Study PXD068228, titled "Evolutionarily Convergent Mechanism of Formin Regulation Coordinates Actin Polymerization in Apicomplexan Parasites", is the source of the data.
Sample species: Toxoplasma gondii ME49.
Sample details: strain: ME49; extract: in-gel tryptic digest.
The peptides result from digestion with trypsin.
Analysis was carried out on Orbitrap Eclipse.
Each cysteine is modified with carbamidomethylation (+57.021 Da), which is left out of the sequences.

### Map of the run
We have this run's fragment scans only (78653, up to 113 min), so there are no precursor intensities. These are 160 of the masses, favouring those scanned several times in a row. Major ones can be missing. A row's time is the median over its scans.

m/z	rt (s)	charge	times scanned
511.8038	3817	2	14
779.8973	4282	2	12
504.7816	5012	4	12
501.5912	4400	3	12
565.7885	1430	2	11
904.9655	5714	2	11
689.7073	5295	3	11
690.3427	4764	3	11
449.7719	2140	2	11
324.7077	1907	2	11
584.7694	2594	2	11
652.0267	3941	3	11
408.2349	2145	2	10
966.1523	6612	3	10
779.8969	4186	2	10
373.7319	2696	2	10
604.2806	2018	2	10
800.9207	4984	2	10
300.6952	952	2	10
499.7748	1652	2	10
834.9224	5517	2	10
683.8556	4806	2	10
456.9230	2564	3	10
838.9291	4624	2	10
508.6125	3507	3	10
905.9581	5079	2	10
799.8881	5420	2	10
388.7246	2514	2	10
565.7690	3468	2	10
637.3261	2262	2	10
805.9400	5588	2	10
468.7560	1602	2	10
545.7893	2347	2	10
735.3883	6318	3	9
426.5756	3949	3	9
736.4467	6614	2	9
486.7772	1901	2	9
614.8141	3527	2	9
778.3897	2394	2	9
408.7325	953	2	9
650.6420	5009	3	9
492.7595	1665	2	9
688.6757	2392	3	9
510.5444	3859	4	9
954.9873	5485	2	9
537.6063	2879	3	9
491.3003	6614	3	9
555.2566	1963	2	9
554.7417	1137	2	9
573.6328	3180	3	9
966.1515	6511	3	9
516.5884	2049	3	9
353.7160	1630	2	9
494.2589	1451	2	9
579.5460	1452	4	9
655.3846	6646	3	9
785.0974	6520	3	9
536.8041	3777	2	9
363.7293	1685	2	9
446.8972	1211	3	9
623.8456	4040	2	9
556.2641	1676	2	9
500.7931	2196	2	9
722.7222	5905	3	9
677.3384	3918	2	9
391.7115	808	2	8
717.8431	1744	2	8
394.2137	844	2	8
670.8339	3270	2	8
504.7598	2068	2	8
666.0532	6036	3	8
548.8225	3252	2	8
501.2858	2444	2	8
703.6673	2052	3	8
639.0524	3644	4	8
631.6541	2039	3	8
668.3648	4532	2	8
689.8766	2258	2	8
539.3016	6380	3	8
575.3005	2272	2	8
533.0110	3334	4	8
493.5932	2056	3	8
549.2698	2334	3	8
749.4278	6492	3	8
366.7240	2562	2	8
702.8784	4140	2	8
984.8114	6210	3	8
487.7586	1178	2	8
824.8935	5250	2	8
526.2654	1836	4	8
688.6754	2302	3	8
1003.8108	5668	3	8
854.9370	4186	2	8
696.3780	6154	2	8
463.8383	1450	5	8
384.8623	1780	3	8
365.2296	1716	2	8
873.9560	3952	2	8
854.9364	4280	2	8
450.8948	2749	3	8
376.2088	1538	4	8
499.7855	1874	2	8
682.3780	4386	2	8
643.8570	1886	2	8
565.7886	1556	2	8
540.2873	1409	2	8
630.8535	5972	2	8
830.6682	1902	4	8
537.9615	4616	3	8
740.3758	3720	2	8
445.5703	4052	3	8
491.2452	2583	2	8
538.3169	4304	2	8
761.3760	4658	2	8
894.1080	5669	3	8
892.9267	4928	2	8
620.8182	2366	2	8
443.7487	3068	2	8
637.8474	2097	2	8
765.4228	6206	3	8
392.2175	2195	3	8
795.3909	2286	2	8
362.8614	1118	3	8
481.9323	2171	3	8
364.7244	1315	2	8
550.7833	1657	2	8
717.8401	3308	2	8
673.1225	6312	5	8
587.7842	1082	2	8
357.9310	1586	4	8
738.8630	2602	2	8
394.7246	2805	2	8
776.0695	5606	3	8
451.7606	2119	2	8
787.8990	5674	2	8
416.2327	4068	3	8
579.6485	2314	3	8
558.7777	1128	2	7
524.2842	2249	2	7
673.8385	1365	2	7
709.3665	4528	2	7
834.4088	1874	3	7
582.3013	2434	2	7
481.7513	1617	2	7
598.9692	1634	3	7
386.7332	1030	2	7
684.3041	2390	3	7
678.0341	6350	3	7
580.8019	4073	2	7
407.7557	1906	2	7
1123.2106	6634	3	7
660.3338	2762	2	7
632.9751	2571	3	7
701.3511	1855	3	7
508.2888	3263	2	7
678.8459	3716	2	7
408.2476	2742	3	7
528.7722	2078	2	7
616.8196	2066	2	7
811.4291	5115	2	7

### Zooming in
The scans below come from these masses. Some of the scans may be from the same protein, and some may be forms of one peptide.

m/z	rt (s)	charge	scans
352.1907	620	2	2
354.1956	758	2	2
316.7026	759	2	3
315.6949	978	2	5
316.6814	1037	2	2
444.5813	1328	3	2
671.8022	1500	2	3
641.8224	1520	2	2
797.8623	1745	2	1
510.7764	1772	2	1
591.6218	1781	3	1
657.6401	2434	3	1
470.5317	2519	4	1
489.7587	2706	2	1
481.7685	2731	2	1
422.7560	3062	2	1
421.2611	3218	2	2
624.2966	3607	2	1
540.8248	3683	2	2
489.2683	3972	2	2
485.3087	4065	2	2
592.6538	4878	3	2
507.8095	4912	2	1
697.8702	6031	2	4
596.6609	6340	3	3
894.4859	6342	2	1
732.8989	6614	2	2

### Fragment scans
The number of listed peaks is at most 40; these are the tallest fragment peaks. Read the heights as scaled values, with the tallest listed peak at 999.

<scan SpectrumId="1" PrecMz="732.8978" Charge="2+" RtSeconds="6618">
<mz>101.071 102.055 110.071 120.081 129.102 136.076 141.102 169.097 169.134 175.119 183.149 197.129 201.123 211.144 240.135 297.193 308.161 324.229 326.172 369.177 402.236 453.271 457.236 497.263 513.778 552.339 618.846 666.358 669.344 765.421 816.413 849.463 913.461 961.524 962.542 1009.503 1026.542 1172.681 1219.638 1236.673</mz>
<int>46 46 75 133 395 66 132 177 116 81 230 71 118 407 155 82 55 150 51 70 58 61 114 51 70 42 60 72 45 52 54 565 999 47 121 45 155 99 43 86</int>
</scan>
Likeliest peptide: EVPLLPFSFM[Oxidation]IR - confident
Source protein: Pescadillo homolog (TGME49_239790, A0A125YHE3)
Annotation: 175.119: y1+, 669.344: y5+, 816.413: y6+, 913.461: y7+, 457.236: y7++, 1026.542: y8+, 513.778: y8++, 1236.673: y10+, 618.846: y10++, 326.172: b3+, 552.339: b5+, 849.463: y7-CH4SO+, 962.542: y8-CH4SO+, 1009.503: y8-NH3+, 1172.681: y10-CH4SO+, 1219.638: y10-NH3+, 308.161: b3-H2O+, 102.055: a1+, 201.123: a2+, 169.134: internal VP-CO, 183.149: internal PL-CO, 197.129: internal VP, 211.144: internal PL, 324.229: internal PLL, 120.081: Imm-F

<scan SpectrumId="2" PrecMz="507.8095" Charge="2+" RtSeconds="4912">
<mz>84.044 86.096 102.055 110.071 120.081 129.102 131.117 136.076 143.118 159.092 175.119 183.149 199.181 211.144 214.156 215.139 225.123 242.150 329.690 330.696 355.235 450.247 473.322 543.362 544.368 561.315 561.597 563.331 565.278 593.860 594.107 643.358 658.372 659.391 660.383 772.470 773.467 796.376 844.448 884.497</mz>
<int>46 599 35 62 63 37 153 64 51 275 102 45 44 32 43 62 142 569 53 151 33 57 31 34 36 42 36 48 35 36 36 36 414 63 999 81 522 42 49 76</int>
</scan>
Likeliest peptide: LQLPLAGFR - confident
Source protein: Pescadillo homolog (TGME49_239790, A0A125YHE3)
Annotation: 175.119: y1+, 450.247: y4+, 563.331: y5+, 660.383: y6+, 330.696: y6++, 773.467: y7+, 242.150: b2+, 355.235: b3+, 643.358: y6-NH3+, 884.497: y8-NH3+, 225.123: b2-NH3+, 214.156: a2+, 183.149: internal LP-CO, 211.144: internal LP, 84.044: Imm-Q-NH3, 86.096: Imm-L/I, 120.081: Imm-F

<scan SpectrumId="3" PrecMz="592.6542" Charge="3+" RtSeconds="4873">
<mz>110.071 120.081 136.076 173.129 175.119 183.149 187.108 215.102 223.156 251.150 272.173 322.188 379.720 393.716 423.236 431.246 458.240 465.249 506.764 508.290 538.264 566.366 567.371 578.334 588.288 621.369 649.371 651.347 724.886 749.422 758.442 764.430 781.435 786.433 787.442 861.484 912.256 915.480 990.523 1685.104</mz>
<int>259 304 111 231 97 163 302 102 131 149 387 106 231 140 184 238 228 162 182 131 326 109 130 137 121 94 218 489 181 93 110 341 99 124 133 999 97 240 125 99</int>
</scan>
Likeliest peptide: DVLHIAHEPLLDTFR - confident
Source protein: Pescadillo homolog (TGME49_239790, A0A125YHE3)
Annotation: 175.119: y1+, 322.188: y2+, 423.236: y3+, 538.264: y4+, 651.347: y5+, 764.430: y6+, 861.484: y7+, 431.246: y7++, 990.523: y8+, 724.886: y12++, 781.435: y13++, 215.102: b2+, 465.249: b4+, 578.334: b5+, 649.371: b6+, 786.433: b7+, 393.716: b7++, 915.480: b8+, 458.240: b8++, 506.764: b9++, 187.108: a2+, 621.369: a6+, 223.156: internal LH-CO, 251.150: internal LH, 110.071: Imm-H, 120.081: Imm-F

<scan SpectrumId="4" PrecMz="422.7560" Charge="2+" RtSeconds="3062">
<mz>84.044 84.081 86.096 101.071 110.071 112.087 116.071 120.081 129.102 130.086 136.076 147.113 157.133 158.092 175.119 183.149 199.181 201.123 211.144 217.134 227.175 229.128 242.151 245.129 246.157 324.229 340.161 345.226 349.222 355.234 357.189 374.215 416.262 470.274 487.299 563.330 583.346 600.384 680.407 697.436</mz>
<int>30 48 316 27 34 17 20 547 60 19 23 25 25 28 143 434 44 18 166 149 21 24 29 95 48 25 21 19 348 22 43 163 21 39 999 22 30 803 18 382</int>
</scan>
Likeliest peptide: FPILQAR - confident
Source protein: Pescadillo homolog (TGME49_239790, A0A125YHE3)
Annotation: 175.119: y1+, 246.157: y2+, 374.215: y3+, 487.299: y4+, 600.384: y5+, 697.436: y6+, 349.222: y6++, 245.129: b2+, 158.092: y1-NH3+, 229.128: y2-NH3+, 357.189: y3-NH3+, 470.274: y4-NH3+, 680.407: y6-NH3+, 217.134: a2+, 183.149: internal PI-CO, 199.181: internal IL-CO, 211.144: internal PI, 227.175: internal IL, 242.151: internal LQ, 324.229: internal PIL, 355.234: internal ILQ, 84.044: Imm-Q-NH3, 86.096: Imm-L/I, 101.071: Imm-Q, 112.087: Imm-R-NH3, 120.081: Imm-F

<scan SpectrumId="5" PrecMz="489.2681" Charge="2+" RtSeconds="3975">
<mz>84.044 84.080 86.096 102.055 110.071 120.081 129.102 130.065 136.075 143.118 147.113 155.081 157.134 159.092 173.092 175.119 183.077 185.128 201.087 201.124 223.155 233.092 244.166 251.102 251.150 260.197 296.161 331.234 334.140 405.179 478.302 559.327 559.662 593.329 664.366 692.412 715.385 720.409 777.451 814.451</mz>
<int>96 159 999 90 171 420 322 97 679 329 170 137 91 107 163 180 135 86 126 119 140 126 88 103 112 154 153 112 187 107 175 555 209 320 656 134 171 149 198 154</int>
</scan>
Likeliest peptide: EALADFALK - confident
Source protein: Protein FAM98A (TGME49_293230, A0A125YK91)
Annotation: 147.113: y1+, 260.197: y2+, 331.234: y3+, 478.302: y4+, 593.329: y5+, 664.366: y6+, 777.451: y7+, 201.087: b2+, 129.102: y1-H2O+, 183.077: b2-H2O+, 296.161: b3-H2O+, 102.055: a1+, 173.092: a2+, 157.134: internal AL-CO, 185.128: internal AL, 334.140: internal ADF, 405.179: internal ADFA, 84.044: Imm-E-H2O, 84.080: Imm-K-NH3, 86.096: Imm-L/I, 120.081: Imm-F

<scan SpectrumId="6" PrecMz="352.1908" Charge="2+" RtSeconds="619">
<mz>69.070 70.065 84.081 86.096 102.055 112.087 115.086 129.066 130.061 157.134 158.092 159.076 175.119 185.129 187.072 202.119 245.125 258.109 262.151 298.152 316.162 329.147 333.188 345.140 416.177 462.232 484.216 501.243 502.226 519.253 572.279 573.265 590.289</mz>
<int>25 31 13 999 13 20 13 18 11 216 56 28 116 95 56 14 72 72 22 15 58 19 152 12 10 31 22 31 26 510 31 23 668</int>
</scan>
Likeliest peptide: IAGADTR - fairly confident
Source protein: Uncharacterized protein (TGRH88_034340, A0A7J6K6C1)
Annotation: 175.119: y1+, 462.232: y4+, 519.253: y5+, 590.289: y6+, 185.129: b2+, 158.092: y1-NH3+, 501.243: y5-H2O+, 502.226: y5-NH3+, 572.279: y6-H2O+, 573.265: y6-NH3+, 157.134: a2+, 129.066: internal AG, 159.076: internal AD-CO, 187.072: internal AD, 345.140: internal GADT, 86.096: Imm-L/I, 112.087: Imm-R-NH3

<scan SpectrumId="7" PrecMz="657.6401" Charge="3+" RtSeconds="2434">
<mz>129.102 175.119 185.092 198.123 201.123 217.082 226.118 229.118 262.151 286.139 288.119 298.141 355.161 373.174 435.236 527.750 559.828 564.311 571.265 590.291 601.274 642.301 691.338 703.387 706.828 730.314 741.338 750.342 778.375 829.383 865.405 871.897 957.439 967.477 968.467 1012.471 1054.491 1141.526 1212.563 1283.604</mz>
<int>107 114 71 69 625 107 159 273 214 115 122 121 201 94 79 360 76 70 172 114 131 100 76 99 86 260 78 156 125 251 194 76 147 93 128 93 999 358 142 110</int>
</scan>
Likeliest peptide: DLGSVSEAASPQVESHDSR - confident
Source protein: Uncharacterized protein (TGME49_222240, S8FB73)
Annotation: 175.119: y1+, 262.151: y2+, 601.274: y5+, 730.314: y6+, 829.383: y7+, 957.439: y8+, 1054.491: y9+, 527.750: y9++, 1141.526: y10+, 571.265: y10++, 1212.563: y11+, 1283.604: y12+, 642.301: y12++, 706.828: y13++, 750.342: y14++, 871.897: y17++, 229.118: b2+, 286.139: b3+, 373.174: b4+, 355.161: b4-H2O+, 741.338: b8-H2O+, 201.123: a2+, 185.092: internal SP, 198.123: internal PQ-CO, 217.082: internal SE, 226.118: internal PQ, 288.119: internal SEA

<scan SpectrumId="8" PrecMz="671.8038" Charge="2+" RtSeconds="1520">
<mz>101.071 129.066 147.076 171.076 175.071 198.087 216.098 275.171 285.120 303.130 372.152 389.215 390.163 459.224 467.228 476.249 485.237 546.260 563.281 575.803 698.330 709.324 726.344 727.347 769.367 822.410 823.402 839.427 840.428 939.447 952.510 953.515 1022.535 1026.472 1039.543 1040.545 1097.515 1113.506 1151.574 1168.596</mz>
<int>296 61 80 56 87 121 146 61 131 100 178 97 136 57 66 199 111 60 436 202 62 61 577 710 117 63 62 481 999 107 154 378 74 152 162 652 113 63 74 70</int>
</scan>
Likeliest peptide: AGTSGEAAQYMTR - fairly confident
Source protein: Pescadillo homolog (TGME49_239790, A0A125YHE3)
Annotation: 698.330: y5+, 769.367: y6+, 1026.472: y9+, 1113.506: y10+, 129.066: b2+, 101.071: a2+

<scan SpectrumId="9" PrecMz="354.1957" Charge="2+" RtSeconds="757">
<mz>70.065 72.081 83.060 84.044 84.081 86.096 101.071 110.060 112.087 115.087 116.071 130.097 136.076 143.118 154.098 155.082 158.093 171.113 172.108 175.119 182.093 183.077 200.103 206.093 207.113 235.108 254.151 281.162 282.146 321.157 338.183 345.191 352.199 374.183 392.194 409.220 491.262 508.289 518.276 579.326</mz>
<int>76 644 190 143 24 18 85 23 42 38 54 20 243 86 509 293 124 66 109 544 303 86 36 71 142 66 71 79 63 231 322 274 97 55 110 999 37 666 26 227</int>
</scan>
Likeliest peptide: GAAAVYR - leaning; else GAAVAYR - doubtful
Two adjacent residues could be the other way round.
Source protein: Uncharacterized protein (TGME49_222240, S8FB73), if the peptide is right
Annotation (first sequence): 175.119: y1+, 338.183: y2+, 508.289: y4+, 579.326: y5+, 200.103: b3+, 158.093: y1-NH3+, 321.157: y2-NH3+, 491.262: y4-NH3+, 182.093: b3-H2O+, 352.199: b5-H2O+, 101.071: a2+, 172.108: a3+, 345.191: precursor-H2O++, 143.118: internal AV-CO, 171.113: internal AV, 72.081: Imm-V, 112.087: Imm-R-NH3, 136.076: Imm-Y

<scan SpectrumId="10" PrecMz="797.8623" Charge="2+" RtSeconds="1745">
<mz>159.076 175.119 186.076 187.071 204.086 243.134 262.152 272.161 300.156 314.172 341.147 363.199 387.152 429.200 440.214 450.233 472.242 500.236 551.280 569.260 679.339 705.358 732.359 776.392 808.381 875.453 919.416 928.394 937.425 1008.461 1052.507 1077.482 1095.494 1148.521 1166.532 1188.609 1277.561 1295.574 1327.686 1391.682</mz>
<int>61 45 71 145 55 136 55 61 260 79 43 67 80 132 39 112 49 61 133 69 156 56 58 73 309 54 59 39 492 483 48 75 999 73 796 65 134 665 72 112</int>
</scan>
Likeliest peptide: DAIEASAEEQTSTSR - confident
Source protein: Pescadillo homolog (TGME49_239790, A0A125YHE3)
Annotation: 175.119: y1+, 262.152: y2+, 363.199: y3+, 450.233: y4+, 551.280: y5+, 679.339: y6+, 808.381: y7+, 937.425: y8+, 1008.461: y9+, 1095.494: y10+, 1166.532: y11+, 1295.574: y12+, 187.071: b2+, 300.156: b3+, 429.200: b4+, 500.236: b5+, 919.416: y8-H2O+, 1077.482: y10-H2O+, 1148.521: y11-H2O+, 1277.561: y12-H2O+, 569.260: b6-H2O+, 159.076: a2+, 272.161: a3+, 472.242: a5+, 243.134: internal IE, 314.172: internal AIE, 387.152: internal EEQ

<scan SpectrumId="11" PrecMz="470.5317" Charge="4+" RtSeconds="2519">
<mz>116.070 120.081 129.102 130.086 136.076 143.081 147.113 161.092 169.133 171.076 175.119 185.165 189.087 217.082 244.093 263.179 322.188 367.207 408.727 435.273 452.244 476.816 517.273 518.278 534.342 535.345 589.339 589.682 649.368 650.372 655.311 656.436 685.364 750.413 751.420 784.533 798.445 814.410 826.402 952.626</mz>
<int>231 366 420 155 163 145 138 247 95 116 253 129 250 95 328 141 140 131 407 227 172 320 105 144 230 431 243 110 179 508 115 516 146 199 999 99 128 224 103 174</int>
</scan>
Likeliest peptide: LSRPVSSAEPAKPVLSIK - fairly confident
Source protein: Protein FAM98A (TGME49_293230, A0A125YK91)
Annotation: 147.113: y1+, 656.436: y6+, 784.533: y7+, 952.626: y9+, 476.816: y9++, 589.339: y17+++, 798.445: b8+, 129.102: y1-H2O+, 130.086: y1-NH3+, 535.345: b5-H2O+
Likely interfering peptide: STTDVIFR (2+, m/z 469.75): 175.119: y1+, 189.087: b2+, 322.188: y2+, 435.273: y3+, 534.342: y4+, 649.368: y5+, 750.413: y6+

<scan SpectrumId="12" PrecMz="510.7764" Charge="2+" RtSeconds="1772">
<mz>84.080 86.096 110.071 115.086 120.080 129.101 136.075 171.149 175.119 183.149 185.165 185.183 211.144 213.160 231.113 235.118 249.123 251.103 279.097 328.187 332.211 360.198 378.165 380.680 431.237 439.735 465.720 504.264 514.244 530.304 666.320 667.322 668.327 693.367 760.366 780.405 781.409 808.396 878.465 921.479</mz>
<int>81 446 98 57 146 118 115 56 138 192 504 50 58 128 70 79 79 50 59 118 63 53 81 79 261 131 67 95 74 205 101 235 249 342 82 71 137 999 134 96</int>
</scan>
Likeliest peptide: VIDYVAANR - confident
Source protein: Uncharacterized protein (TGME49_222240, S8FB73)
Annotation: 175.119: y1+, 360.198: y3+, 431.237: y4+, 530.304: y5+, 693.367: y6+, 808.396: y7+, 921.479: y8+, 213.160: b2+, 328.187: b3+, 185.165: a2+, 251.103: internal DY-CO, 279.097: internal DY, 378.165: internal DYV, 86.096: Imm-L/I, 136.075: Imm-Y

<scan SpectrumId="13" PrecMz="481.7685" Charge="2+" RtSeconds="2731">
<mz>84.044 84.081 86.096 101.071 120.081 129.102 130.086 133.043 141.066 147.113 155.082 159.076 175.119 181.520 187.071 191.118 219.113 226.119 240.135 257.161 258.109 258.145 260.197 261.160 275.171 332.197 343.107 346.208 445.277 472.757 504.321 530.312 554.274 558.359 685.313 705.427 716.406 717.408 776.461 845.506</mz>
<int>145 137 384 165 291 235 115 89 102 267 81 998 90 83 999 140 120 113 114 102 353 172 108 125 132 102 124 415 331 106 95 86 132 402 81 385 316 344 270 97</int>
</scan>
Likeliest peptide: DAAFLVAQK - confident
Source protein: Nop14-like family protein (TGME49_313130, A0A125YJC1)
Annotation: 147.113: y1+, 275.171: y2+, 346.208: y3+, 445.277: y4+, 558.359: y5+, 705.427: y6+, 776.461: y7+, 187.071: b2+, 258.109: b3+, 129.102: y1-H2O+, 130.086: y1-NH3+, 257.161: y2-H2O+, 258.145: y2-NH3+, 159.076: a2+, 191.118: internal AF-CO, 219.113: internal AF, 261.160: internal FL, 332.197: internal AFL, 84.044: Imm-Q-NH3, 84.081: Imm-K-NH3, 86.096: Imm-L/I, 101.071: Imm-Q, 120.081: Imm-F

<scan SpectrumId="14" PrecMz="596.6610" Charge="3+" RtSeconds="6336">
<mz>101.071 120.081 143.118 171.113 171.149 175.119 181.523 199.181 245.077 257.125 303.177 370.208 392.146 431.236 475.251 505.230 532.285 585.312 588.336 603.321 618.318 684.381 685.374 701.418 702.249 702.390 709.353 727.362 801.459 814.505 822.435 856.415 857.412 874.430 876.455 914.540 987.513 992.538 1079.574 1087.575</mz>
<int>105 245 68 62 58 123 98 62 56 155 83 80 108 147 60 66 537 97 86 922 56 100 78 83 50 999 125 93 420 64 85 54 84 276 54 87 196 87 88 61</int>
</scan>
Likeliest peptide: AGQLLDEFLVVATQQR - confident
Source protein: Pescadillo homolog (TGME49_239790, A0A125YHE3)
Annotation: 175.119: y1+, 303.177: y2+, 431.236: y3+, 532.285: y4+, 603.321: y5+, 702.390: y6+, 801.459: y7+, 914.540: y8+, 257.125: b3+, 370.208: b4+, 727.362: b7+, 874.430: b8+, 987.513: b9+, 585.312: y5-H2O+, 684.381: y6-H2O+, 709.353: b7-H2O+, 856.415: b8-H2O+, 857.412: b8-NH3+, 101.071: a2+, 143.118: internal VA-CO, 171.113: internal VA, 245.077: internal DE, 392.146: internal DEF, 505.230: internal LDEF, 120.081: Imm-F

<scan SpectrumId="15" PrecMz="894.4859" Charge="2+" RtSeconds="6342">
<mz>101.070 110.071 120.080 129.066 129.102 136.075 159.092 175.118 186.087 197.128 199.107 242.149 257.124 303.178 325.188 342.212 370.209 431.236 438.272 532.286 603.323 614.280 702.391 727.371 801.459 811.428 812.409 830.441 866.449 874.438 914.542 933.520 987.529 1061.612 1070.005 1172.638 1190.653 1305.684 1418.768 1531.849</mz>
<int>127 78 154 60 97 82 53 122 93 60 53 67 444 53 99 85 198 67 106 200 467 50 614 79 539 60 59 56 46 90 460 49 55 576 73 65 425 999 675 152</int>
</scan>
Same neutral mass as scan 14, in a different charge state and at about the same time. Recurring here: that scan's y1+, y2+, y3+, y4+, y5+, y6+, y7+ and y8+.
Likeliest peptide: AGQLLDEFLVVATQQR - confident
Source protein: Pescadillo homolog (TGME49_239790, A0A125YHE3)
Annotation: 175.118: y1+, 303.178: y2+, 431.236: y3+, 532.286: y4+, 603.323: y5+, 702.391: y6+, 801.459: y7+, 914.542: y8+, 1061.612: y9+, 1190.653: y10+, 1305.684: y11+, 1418.768: y12+, 1531.849: y13+, 129.066: b2+, 257.124: b3+, 370.209: b4+, 727.371: b7+, 874.438: b8+, 987.529: b9+, 1172.638: y10-H2O+, 101.070: a2+, 342.212: a4+, 186.087: internal GQ, 242.149: internal QL, 120.080: Imm-F

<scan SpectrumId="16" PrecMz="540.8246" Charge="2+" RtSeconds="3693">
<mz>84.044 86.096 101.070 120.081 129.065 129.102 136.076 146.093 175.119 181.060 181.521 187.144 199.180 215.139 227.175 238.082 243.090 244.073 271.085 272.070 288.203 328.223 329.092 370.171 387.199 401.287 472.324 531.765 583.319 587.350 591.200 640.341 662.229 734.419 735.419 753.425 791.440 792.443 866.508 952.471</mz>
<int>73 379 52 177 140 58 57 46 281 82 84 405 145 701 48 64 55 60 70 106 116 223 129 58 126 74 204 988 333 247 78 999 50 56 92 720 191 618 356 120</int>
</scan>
Likeliest peptide: TLIIGPVPDR - confident
Source protein: Protein FAM98A (TGME49_293230, A0A125YK91)
Annotation: 175.119: y1+, 387.199: y3+, 583.319: y5+, 640.341: y6+, 753.425: y7+, 866.508: y8+, 215.139: b2+, 328.223: b3+, 370.171: y3-NH3+, 735.419: y7-H2O+, 187.144: a2+, 199.180: internal LI-CO, 227.175: internal LI, 86.096: Imm-L/I
Likely interfering peptide: QCGFDAILR (2+, m/z 540.27): 288.203: y2+, 401.287: y3+, 472.324: y4+, 587.350: y5+, 734.419: y6+, 791.440: y7+

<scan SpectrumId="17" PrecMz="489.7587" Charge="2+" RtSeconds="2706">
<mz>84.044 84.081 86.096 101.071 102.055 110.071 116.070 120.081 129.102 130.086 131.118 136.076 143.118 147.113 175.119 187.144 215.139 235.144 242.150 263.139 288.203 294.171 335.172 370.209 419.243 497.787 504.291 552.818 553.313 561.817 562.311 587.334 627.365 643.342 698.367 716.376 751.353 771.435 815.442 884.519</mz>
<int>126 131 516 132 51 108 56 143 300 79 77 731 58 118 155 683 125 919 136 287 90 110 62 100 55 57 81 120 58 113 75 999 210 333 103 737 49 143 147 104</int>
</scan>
Likeliest peptide: YVEPAMLR - confident
Source protein: Nop14-like family protein (TGME49_313130, A0A125YJC1)
Annotation: 175.119: y1+, 288.203: y2+, 419.243: y3+, 587.334: y5+, 294.171: y5++, 716.376: y6+, 815.442: y7+, 263.139: b2+, 698.367: y6-H2O+, 235.144: a2+, 84.044: Imm-E-H2O, 86.096: Imm-L/I, 102.055: Imm-E, 136.076: Imm-Y

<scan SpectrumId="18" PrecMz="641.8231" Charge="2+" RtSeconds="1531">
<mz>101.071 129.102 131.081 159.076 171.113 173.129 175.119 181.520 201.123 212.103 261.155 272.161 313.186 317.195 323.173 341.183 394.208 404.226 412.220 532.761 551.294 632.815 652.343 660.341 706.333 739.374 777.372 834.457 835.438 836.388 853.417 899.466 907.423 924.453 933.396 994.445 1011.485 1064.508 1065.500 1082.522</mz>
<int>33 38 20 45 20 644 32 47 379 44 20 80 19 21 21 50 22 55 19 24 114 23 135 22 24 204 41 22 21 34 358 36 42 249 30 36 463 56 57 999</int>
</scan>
Likeliest peptide: TVASANSTFSAAR - confident
Source protein: Protein FAM98A (TGME49_293230, A0A125YK91)
Annotation: 175.119: y1+, 317.195: y3+, 404.226: y4+, 551.294: y5+, 652.343: y6+, 739.374: y7+, 853.417: y8+, 924.453: y9+, 1011.485: y10+, 1082.522: y11+, 201.123: b2+, 272.161: b3+, 836.388: y8-NH3+, 907.423: y9-NH3+, 1064.508: y11-H2O+, 1065.500: y11-NH3+, 532.761: y11-H2O++, 341.183: b4-H2O+, 412.220: b5-H2O+, 173.129: a2+, 632.815: precursor-H2O++, 131.081: internal AS-CO, 159.076: internal AS, 171.113: internal VA

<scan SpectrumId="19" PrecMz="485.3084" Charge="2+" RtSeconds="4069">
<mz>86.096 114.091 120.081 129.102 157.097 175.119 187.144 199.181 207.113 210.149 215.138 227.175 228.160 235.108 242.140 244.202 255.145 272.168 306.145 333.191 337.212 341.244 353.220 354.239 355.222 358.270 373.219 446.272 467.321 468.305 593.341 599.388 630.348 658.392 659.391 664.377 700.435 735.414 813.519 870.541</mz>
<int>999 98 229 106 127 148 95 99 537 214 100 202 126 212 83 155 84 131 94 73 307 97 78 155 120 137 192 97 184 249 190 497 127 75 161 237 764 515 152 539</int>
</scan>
Likeliest peptide: VGLTLLTPR - confident
Source protein: Nop14-like family protein (TGME49_313130, A0A125YJC1)
Annotation: 175.119: y1+, 272.168: y2+, 373.219: y3+, 599.388: y5+, 700.435: y6+, 813.519: y7+, 870.541: y8+, 157.097: b2+, 255.145: y2-NH3+, 353.220: b4-H2O+, 129.102: a2+, 187.144: internal LT-CO, 199.181: internal LL-CO, 215.138: internal LT, 227.175: internal LL, 86.096: Imm-L/I

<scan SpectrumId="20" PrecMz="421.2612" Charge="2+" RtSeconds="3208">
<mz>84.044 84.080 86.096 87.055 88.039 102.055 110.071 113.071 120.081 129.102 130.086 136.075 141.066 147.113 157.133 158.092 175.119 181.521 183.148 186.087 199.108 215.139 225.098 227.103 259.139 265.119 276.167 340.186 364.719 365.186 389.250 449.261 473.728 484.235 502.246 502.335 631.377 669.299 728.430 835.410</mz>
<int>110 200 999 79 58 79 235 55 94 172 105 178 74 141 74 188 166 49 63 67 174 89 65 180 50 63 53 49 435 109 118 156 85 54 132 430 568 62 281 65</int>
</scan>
Likeliest peptide: LPELLTR - confident
Source protein: Protein FAM98A (TGME49_293230, A0A125YK91)
Annotation: 175.119: y1+, 276.167: y2+, 389.250: y3+, 502.335: y4+, 631.377: y5+, 728.430: y6+, 364.719: y6++, 340.186: b3+, 158.092: y1-NH3+, 259.139: y2-NH3+, 183.148: a2+, 199.108: internal PE-CO, 215.139: internal LT, 227.103: internal PE, 84.044: Imm-E-H2O, 86.096: Imm-L/I, 102.055: Imm-E

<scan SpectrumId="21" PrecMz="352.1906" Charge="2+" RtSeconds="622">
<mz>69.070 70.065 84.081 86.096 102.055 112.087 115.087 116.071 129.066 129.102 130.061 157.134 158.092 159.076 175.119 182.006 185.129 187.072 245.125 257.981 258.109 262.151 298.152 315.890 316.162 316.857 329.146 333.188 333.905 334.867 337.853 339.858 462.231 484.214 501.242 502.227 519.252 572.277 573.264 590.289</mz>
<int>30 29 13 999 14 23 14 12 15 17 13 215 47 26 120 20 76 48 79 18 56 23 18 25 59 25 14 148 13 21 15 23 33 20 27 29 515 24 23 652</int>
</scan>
The same precursor as scan 6 and at about the same time. The peaks in common include scan 6's b2+, y1+, y4+, y5+ and y6+.
Likeliest peptide: IAGADTR - fairly confident
Source protein: Uncharacterized protein (TGRH88_034340, A0A7J6K6C1)
Annotation: 175.119: y1+, 462.231: y4+, 519.252: y5+, 590.289: y6+, 185.129: b2+, 158.092: y1-NH3+, 501.242: y5-H2O+, 502.227: y5-NH3+, 572.277: y6-H2O+, 573.264: y6-NH3+, 157.134: a2+, 129.066: internal AG, 159.076: internal AD-CO, 187.072: internal AD, 86.096: Imm-L/I, 112.087: Imm-R-NH3

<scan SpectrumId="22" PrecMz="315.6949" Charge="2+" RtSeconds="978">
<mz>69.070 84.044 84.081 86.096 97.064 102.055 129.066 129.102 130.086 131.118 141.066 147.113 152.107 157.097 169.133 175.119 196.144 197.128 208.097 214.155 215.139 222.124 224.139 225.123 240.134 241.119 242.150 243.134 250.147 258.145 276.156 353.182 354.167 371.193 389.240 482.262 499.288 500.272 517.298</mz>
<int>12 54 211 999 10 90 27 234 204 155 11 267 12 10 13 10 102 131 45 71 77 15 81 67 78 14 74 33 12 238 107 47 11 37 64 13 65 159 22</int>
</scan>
Likeliest peptide: unknown

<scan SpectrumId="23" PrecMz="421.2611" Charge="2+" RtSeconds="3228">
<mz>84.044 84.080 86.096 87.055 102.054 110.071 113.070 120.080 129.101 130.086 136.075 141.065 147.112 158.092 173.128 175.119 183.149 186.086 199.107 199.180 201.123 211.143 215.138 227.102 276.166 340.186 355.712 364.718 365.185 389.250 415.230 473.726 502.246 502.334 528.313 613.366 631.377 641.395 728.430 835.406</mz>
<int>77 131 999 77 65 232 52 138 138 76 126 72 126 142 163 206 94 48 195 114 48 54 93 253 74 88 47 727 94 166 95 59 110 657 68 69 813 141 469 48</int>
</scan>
Same precursor as scan 20 and at about the same time. The peaks in common include that scan's b3+, y1+, y2+, y3+, y4+, y5+, y6+ and y6++.
Likeliest peptide: LPELLTR - confident
Source protein: Protein FAM98A (TGME49_293230, A0A125YK91)
Annotation: 175.119: y1+, 276.166: y2+, 389.250: y3+, 502.334: y4+, 631.377: y5+, 728.430: y6+, 364.718: y6++, 211.143: b2+, 340.186: b3+, 158.092: y1-NH3+, 613.366: y5-H2O+, 355.712: y6-H2O++, 183.149: a2+, 199.107: internal PE-CO, 215.138: internal LT, 227.102: internal PE, 84.044: Imm-E-H2O, 86.096: Imm-L/I, 102.054: Imm-E

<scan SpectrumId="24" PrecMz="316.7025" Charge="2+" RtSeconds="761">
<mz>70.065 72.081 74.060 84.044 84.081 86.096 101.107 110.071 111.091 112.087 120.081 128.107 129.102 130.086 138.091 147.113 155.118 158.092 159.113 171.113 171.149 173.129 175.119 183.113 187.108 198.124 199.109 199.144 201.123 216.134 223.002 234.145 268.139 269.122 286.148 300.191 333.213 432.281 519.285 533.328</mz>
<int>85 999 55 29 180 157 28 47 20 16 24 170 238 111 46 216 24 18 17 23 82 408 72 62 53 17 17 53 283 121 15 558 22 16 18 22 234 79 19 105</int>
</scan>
Likeliest peptide: none found

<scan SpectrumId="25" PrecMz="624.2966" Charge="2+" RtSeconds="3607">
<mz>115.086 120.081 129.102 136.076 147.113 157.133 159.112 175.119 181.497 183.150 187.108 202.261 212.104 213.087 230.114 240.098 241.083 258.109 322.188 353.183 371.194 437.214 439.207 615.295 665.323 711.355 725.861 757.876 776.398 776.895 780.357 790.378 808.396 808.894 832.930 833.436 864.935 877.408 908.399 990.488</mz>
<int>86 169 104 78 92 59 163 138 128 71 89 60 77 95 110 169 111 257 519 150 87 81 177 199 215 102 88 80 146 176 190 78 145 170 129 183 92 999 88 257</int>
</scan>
Likeliest peptide: QELPDEVDFR - confident
Source protein: Pescadillo homolog (TGME49_239790, A0A125YHE3)
Annotation: 175.119: y1+, 322.188: y2+, 437.214: y3+, 665.323: y5+, 780.357: y6+, 877.408: y7+, 439.207: y7++, 990.488: y8+, 258.109: b2+, 371.194: b3+, 240.098: b2-H2O+, 241.083: b2-NH3+, 353.183: b3-H2O+, 908.399: b8-H2O+, 230.114: a2+, 615.295: precursor-H2O++, 213.087: internal PD, 120.081: Imm-F

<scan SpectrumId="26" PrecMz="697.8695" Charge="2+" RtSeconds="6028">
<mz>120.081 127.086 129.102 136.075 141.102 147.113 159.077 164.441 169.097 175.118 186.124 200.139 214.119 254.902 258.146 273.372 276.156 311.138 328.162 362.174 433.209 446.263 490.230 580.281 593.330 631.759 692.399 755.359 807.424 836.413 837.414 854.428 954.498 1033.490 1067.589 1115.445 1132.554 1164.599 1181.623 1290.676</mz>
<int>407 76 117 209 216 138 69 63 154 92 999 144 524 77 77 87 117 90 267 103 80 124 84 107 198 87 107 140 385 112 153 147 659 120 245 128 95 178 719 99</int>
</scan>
Likeliest peptide: NVNLFDVFAVEK - confident
Source protein: Protein FAM98A (TGME49_293230, A0A125YK91)
Annotation: 147.113: y1+, 276.156: y2+, 446.263: y4+, 593.330: y5+, 692.399: y6+, 807.424: y7+, 954.498: y8+, 1067.589: y9+, 1181.623: y10+, 214.119: b2+, 328.162: b3+, 129.102: y1-H2O+, 258.146: y2-H2O+, 1164.599: y10-NH3+, 311.138: b3-NH3+, 186.124: a2+, 362.174: internal FDV, 433.209: internal DVFA, 490.230: internal NLFD, 120.081: Imm-F

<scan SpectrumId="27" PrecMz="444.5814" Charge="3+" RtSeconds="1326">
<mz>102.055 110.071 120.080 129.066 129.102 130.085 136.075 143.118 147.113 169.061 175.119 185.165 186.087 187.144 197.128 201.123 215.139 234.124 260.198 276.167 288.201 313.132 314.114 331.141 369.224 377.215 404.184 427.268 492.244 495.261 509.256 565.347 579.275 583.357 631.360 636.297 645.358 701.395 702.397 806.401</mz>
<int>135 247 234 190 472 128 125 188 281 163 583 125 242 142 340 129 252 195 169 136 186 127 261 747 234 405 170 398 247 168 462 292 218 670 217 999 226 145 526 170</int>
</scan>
Likeliest peptide: KGVAAVGLGSDTTR - confident
Source protein: Pescadillo homolog (TGME49_239790, A0A125YHE3)
Annotation: 175.119: y1+, 276.167: y2+, 377.215: y3+, 492.244: y4+, 579.275: y5+, 636.297: y6+, 806.401: y8+, 427.268: b5+, 583.357: b7+, 565.347: b7-H2O+

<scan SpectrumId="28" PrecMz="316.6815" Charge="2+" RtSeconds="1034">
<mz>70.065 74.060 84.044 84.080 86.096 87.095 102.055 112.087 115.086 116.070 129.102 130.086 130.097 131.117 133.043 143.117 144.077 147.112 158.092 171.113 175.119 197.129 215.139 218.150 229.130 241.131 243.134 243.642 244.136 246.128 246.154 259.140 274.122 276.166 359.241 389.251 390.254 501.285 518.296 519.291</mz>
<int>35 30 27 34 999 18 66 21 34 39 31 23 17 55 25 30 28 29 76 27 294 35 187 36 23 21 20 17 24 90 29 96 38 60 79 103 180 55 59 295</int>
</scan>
Likeliest peptide: no confident match

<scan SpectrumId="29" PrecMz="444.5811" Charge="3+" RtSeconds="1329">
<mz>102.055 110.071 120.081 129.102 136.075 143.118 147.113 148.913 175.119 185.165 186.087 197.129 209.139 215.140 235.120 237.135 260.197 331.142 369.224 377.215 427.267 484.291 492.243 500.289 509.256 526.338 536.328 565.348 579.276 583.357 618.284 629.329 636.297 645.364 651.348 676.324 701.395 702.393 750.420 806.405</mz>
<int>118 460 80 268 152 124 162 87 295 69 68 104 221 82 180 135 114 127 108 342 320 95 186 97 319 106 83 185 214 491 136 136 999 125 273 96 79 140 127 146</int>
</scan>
The same precursor as scan 27 and at about the same time. Recurring here: scan 27's b5+, b7+, y1+, y3+, y4+, y5+, y6+ and y8+.
Likeliest peptide: KGVAAVGLGSDTTR - confident
Source protein: Pescadillo homolog (TGME49_239790, A0A125YHE3)
Annotation: 175.119: y1+, 377.215: y3+, 492.243: y4+, 579.276: y5+, 636.297: y6+, 806.405: y8+, 427.267: b5+, 526.338: b6+, 583.357: b7+, 618.284: y6-H2O+, 565.348: b7-H2O+

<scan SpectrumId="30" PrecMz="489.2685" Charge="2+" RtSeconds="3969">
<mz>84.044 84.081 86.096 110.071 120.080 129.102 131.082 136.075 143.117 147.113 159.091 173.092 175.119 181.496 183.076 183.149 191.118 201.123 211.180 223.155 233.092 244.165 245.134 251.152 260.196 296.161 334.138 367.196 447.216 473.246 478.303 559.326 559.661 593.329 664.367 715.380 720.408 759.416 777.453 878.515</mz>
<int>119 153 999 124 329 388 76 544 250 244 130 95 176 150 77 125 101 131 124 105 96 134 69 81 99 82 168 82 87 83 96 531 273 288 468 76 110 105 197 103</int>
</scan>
Same precursor as scan 5 and at about the same time. The peaks in common include scan 5's y1+, y2+, y4+, y5+, y6+ and y7+.
Likeliest peptide: EALADFALK - confident
Source protein: Protein FAM98A (TGME49_293230, A0A125YK91)
Annotation: 147.113: y1+, 260.196: y2+, 478.303: y4+, 593.329: y5+, 664.367: y6+, 777.453: y7+, 129.102: y1-H2O+, 183.076: b2-H2O+, 296.161: b3-H2O+, 367.196: b4-H2O+, 173.092: a2+, 334.138: internal ADF, 84.044: Imm-E-H2O, 84.081: Imm-K-NH3, 86.096: Imm-L/I, 120.080: Imm-F

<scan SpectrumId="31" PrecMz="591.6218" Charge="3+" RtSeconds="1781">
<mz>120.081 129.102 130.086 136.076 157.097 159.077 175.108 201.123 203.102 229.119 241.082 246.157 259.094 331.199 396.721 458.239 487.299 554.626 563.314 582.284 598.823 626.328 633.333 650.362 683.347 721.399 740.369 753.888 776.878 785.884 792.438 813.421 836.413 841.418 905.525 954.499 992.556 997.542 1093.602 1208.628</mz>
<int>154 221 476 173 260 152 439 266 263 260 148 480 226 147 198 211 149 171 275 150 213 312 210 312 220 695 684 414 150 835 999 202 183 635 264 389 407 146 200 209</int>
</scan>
Likeliest peptide: TTGGTM[Oxidation]DTSLAAYRPSK - confident
Source protein: Nop14-like family protein (TGME49_313130, A0A125YJC1)
Annotation: 331.199: y3+, 487.299: y4+, 650.362: y5+, 721.399: y6+, 792.438: y7+, 396.721: y7++, 905.525: y8+, 992.556: y9+, 1093.602: y10+, 1208.628: y11+, 785.884: y15++, 836.413: y16++, 203.102: b2+, 129.102: y1-H2O+, 130.086: y1-NH3+, 157.097: y3-H2O++, 633.333: y5-NH3+, 776.878: y15-H2O++, 175.108: a2+, 159.077: internal TG, 201.123: internal SL, 136.076: Imm-Y

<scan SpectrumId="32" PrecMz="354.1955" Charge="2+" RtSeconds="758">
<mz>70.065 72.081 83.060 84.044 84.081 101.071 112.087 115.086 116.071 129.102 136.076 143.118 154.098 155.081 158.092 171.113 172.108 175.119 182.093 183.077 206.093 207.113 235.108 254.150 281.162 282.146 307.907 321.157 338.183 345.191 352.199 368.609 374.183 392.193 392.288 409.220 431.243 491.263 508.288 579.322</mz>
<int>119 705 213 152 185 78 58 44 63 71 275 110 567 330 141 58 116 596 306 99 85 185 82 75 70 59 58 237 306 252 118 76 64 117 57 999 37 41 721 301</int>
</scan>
Likeliest peptide: GAAAVYR - fairly confident; else GAAVAYR - doubtful
Two adjacent residues could be the other way round.
Source protein: Uncharacterized protein (TGME49_222240, S8FB73)
Annotation (first sequence): 175.119: y1+, 338.183: y2+, 508.288: y4+, 579.322: y5+, 158.092: y1-NH3+, 321.157: y2-NH3+, 491.263: y4-NH3+, 182.093: b3-H2O+, 352.199: b5-H2O+, 101.071: a2+, 172.108: a3+, 345.191: precursor-H2O++, 143.118: internal AV-CO, 171.113: internal AV, 72.081: Imm-V, 112.087: Imm-R-NH3, 136.076: Imm-Y

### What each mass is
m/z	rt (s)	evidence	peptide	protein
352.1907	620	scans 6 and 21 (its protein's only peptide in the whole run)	IAGADTR	Uncharacterized protein (A0A7J6K6C1) (rests on one peptide)
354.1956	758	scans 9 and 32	GAAAVYR	Uncharacterized protein (S8FB73)
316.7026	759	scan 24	unassigned	-
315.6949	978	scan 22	unassigned	-
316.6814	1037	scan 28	unassigned	-
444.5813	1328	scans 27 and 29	KGVAAVGLGSDTTR	Pescadillo homolog (A0A125YHE3)
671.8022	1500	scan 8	AGTSGEAAQYMTR	Pescadillo homolog (A0A125YHE3)
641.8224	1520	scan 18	TVASANSTFSAAR	Protein FAM98A (A0A125YK91)
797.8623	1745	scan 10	DAIEASAEEQTSTSR	Pescadillo homolog (A0A125YHE3)
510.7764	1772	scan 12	VIDYVAANR	Uncharacterized protein (S8FB73)
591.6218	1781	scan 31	TTGGTM[Oxidation]DTSLAAYRPSK	Nop14-like family protein (A0A125YJC1)
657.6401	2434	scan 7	DLGSVSEAASPQVESHDSR	Uncharacterized protein (S8FB73)
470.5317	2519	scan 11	LSRPVSSAEPAKPVLSIK	Protein FAM98A (A0A125YK91)
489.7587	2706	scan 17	YVEPAMLR	Nop14-like family protein (A0A125YJC1)
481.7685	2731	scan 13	DAAFLVAQK	Nop14-like family protein (A0A125YJC1)
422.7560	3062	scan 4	FPILQAR	Pescadillo homolog (A0A125YHE3)
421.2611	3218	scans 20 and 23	LPELLTR	Protein FAM98A (A0A125YK91)
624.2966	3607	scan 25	QELPDEVDFR	Pescadillo homolog (A0A125YHE3)
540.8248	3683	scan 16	TLIIGPVPDR	Protein FAM98A (A0A125YK91)
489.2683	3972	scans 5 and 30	EALADFALK	Protein FAM98A (A0A125YK91)
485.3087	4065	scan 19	VGLTLLTPR	Nop14-like family protein (A0A125YJC1)
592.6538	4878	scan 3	DVLHIAHEPLLDTFR	Pescadillo homolog (A0A125YHE3)
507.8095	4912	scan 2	LQLPLAGFR	Pescadillo homolog (A0A125YHE3)
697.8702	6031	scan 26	NVNLFDVFAVEK	Protein FAM98A (A0A125YK91)
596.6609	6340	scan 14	AGQLLDEFLVVATQQR	Pescadillo homolog (A0A125YHE3)
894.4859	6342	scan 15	AGQLLDEFLVVATQQR	Pescadillo homolog (A0A125YHE3)
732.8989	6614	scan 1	EVPLLPFSFM[Oxidation]IR	Pescadillo homolog (A0A125YHE3)

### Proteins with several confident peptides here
- Scans 1, 2, 3, 4, 8, 10, 14, 15, 25, 27 and 29: 9 peptides of Pescadillo homolog (TGME49_239790, A0A125YHE3). These scans cover residues 7-19, 26-34, 63-77, 157-172, 205-214, 294-300, 474-485, 587-600 and 655-669 of its 733 residues.
- Scans 5, 11, 16, 18, 20, 23, 26 and 30: 6 peptides of Protein FAM98A (TGME49_293230, A0A125YK91). These scans cover residues 84-99, 276-287, 294-321 and 375-387 of its 459 residues.
- Scans 7, 12 and 32: 3 peptides of Uncharacterized protein (TGME49_222240, S8FB73). These scans cover residues 641-647, 712-730 and 1007-1015 of its 1023 residues. Scan 9 may belong here too.
- Scans 13, 17, 19 and 31: 4 peptides of Nop14-like family protein (TGME49_313130, A0A125YJC1). These scans cover residues 1072-1088, 1127-1135 and 1169-1185 of its 1204 residues.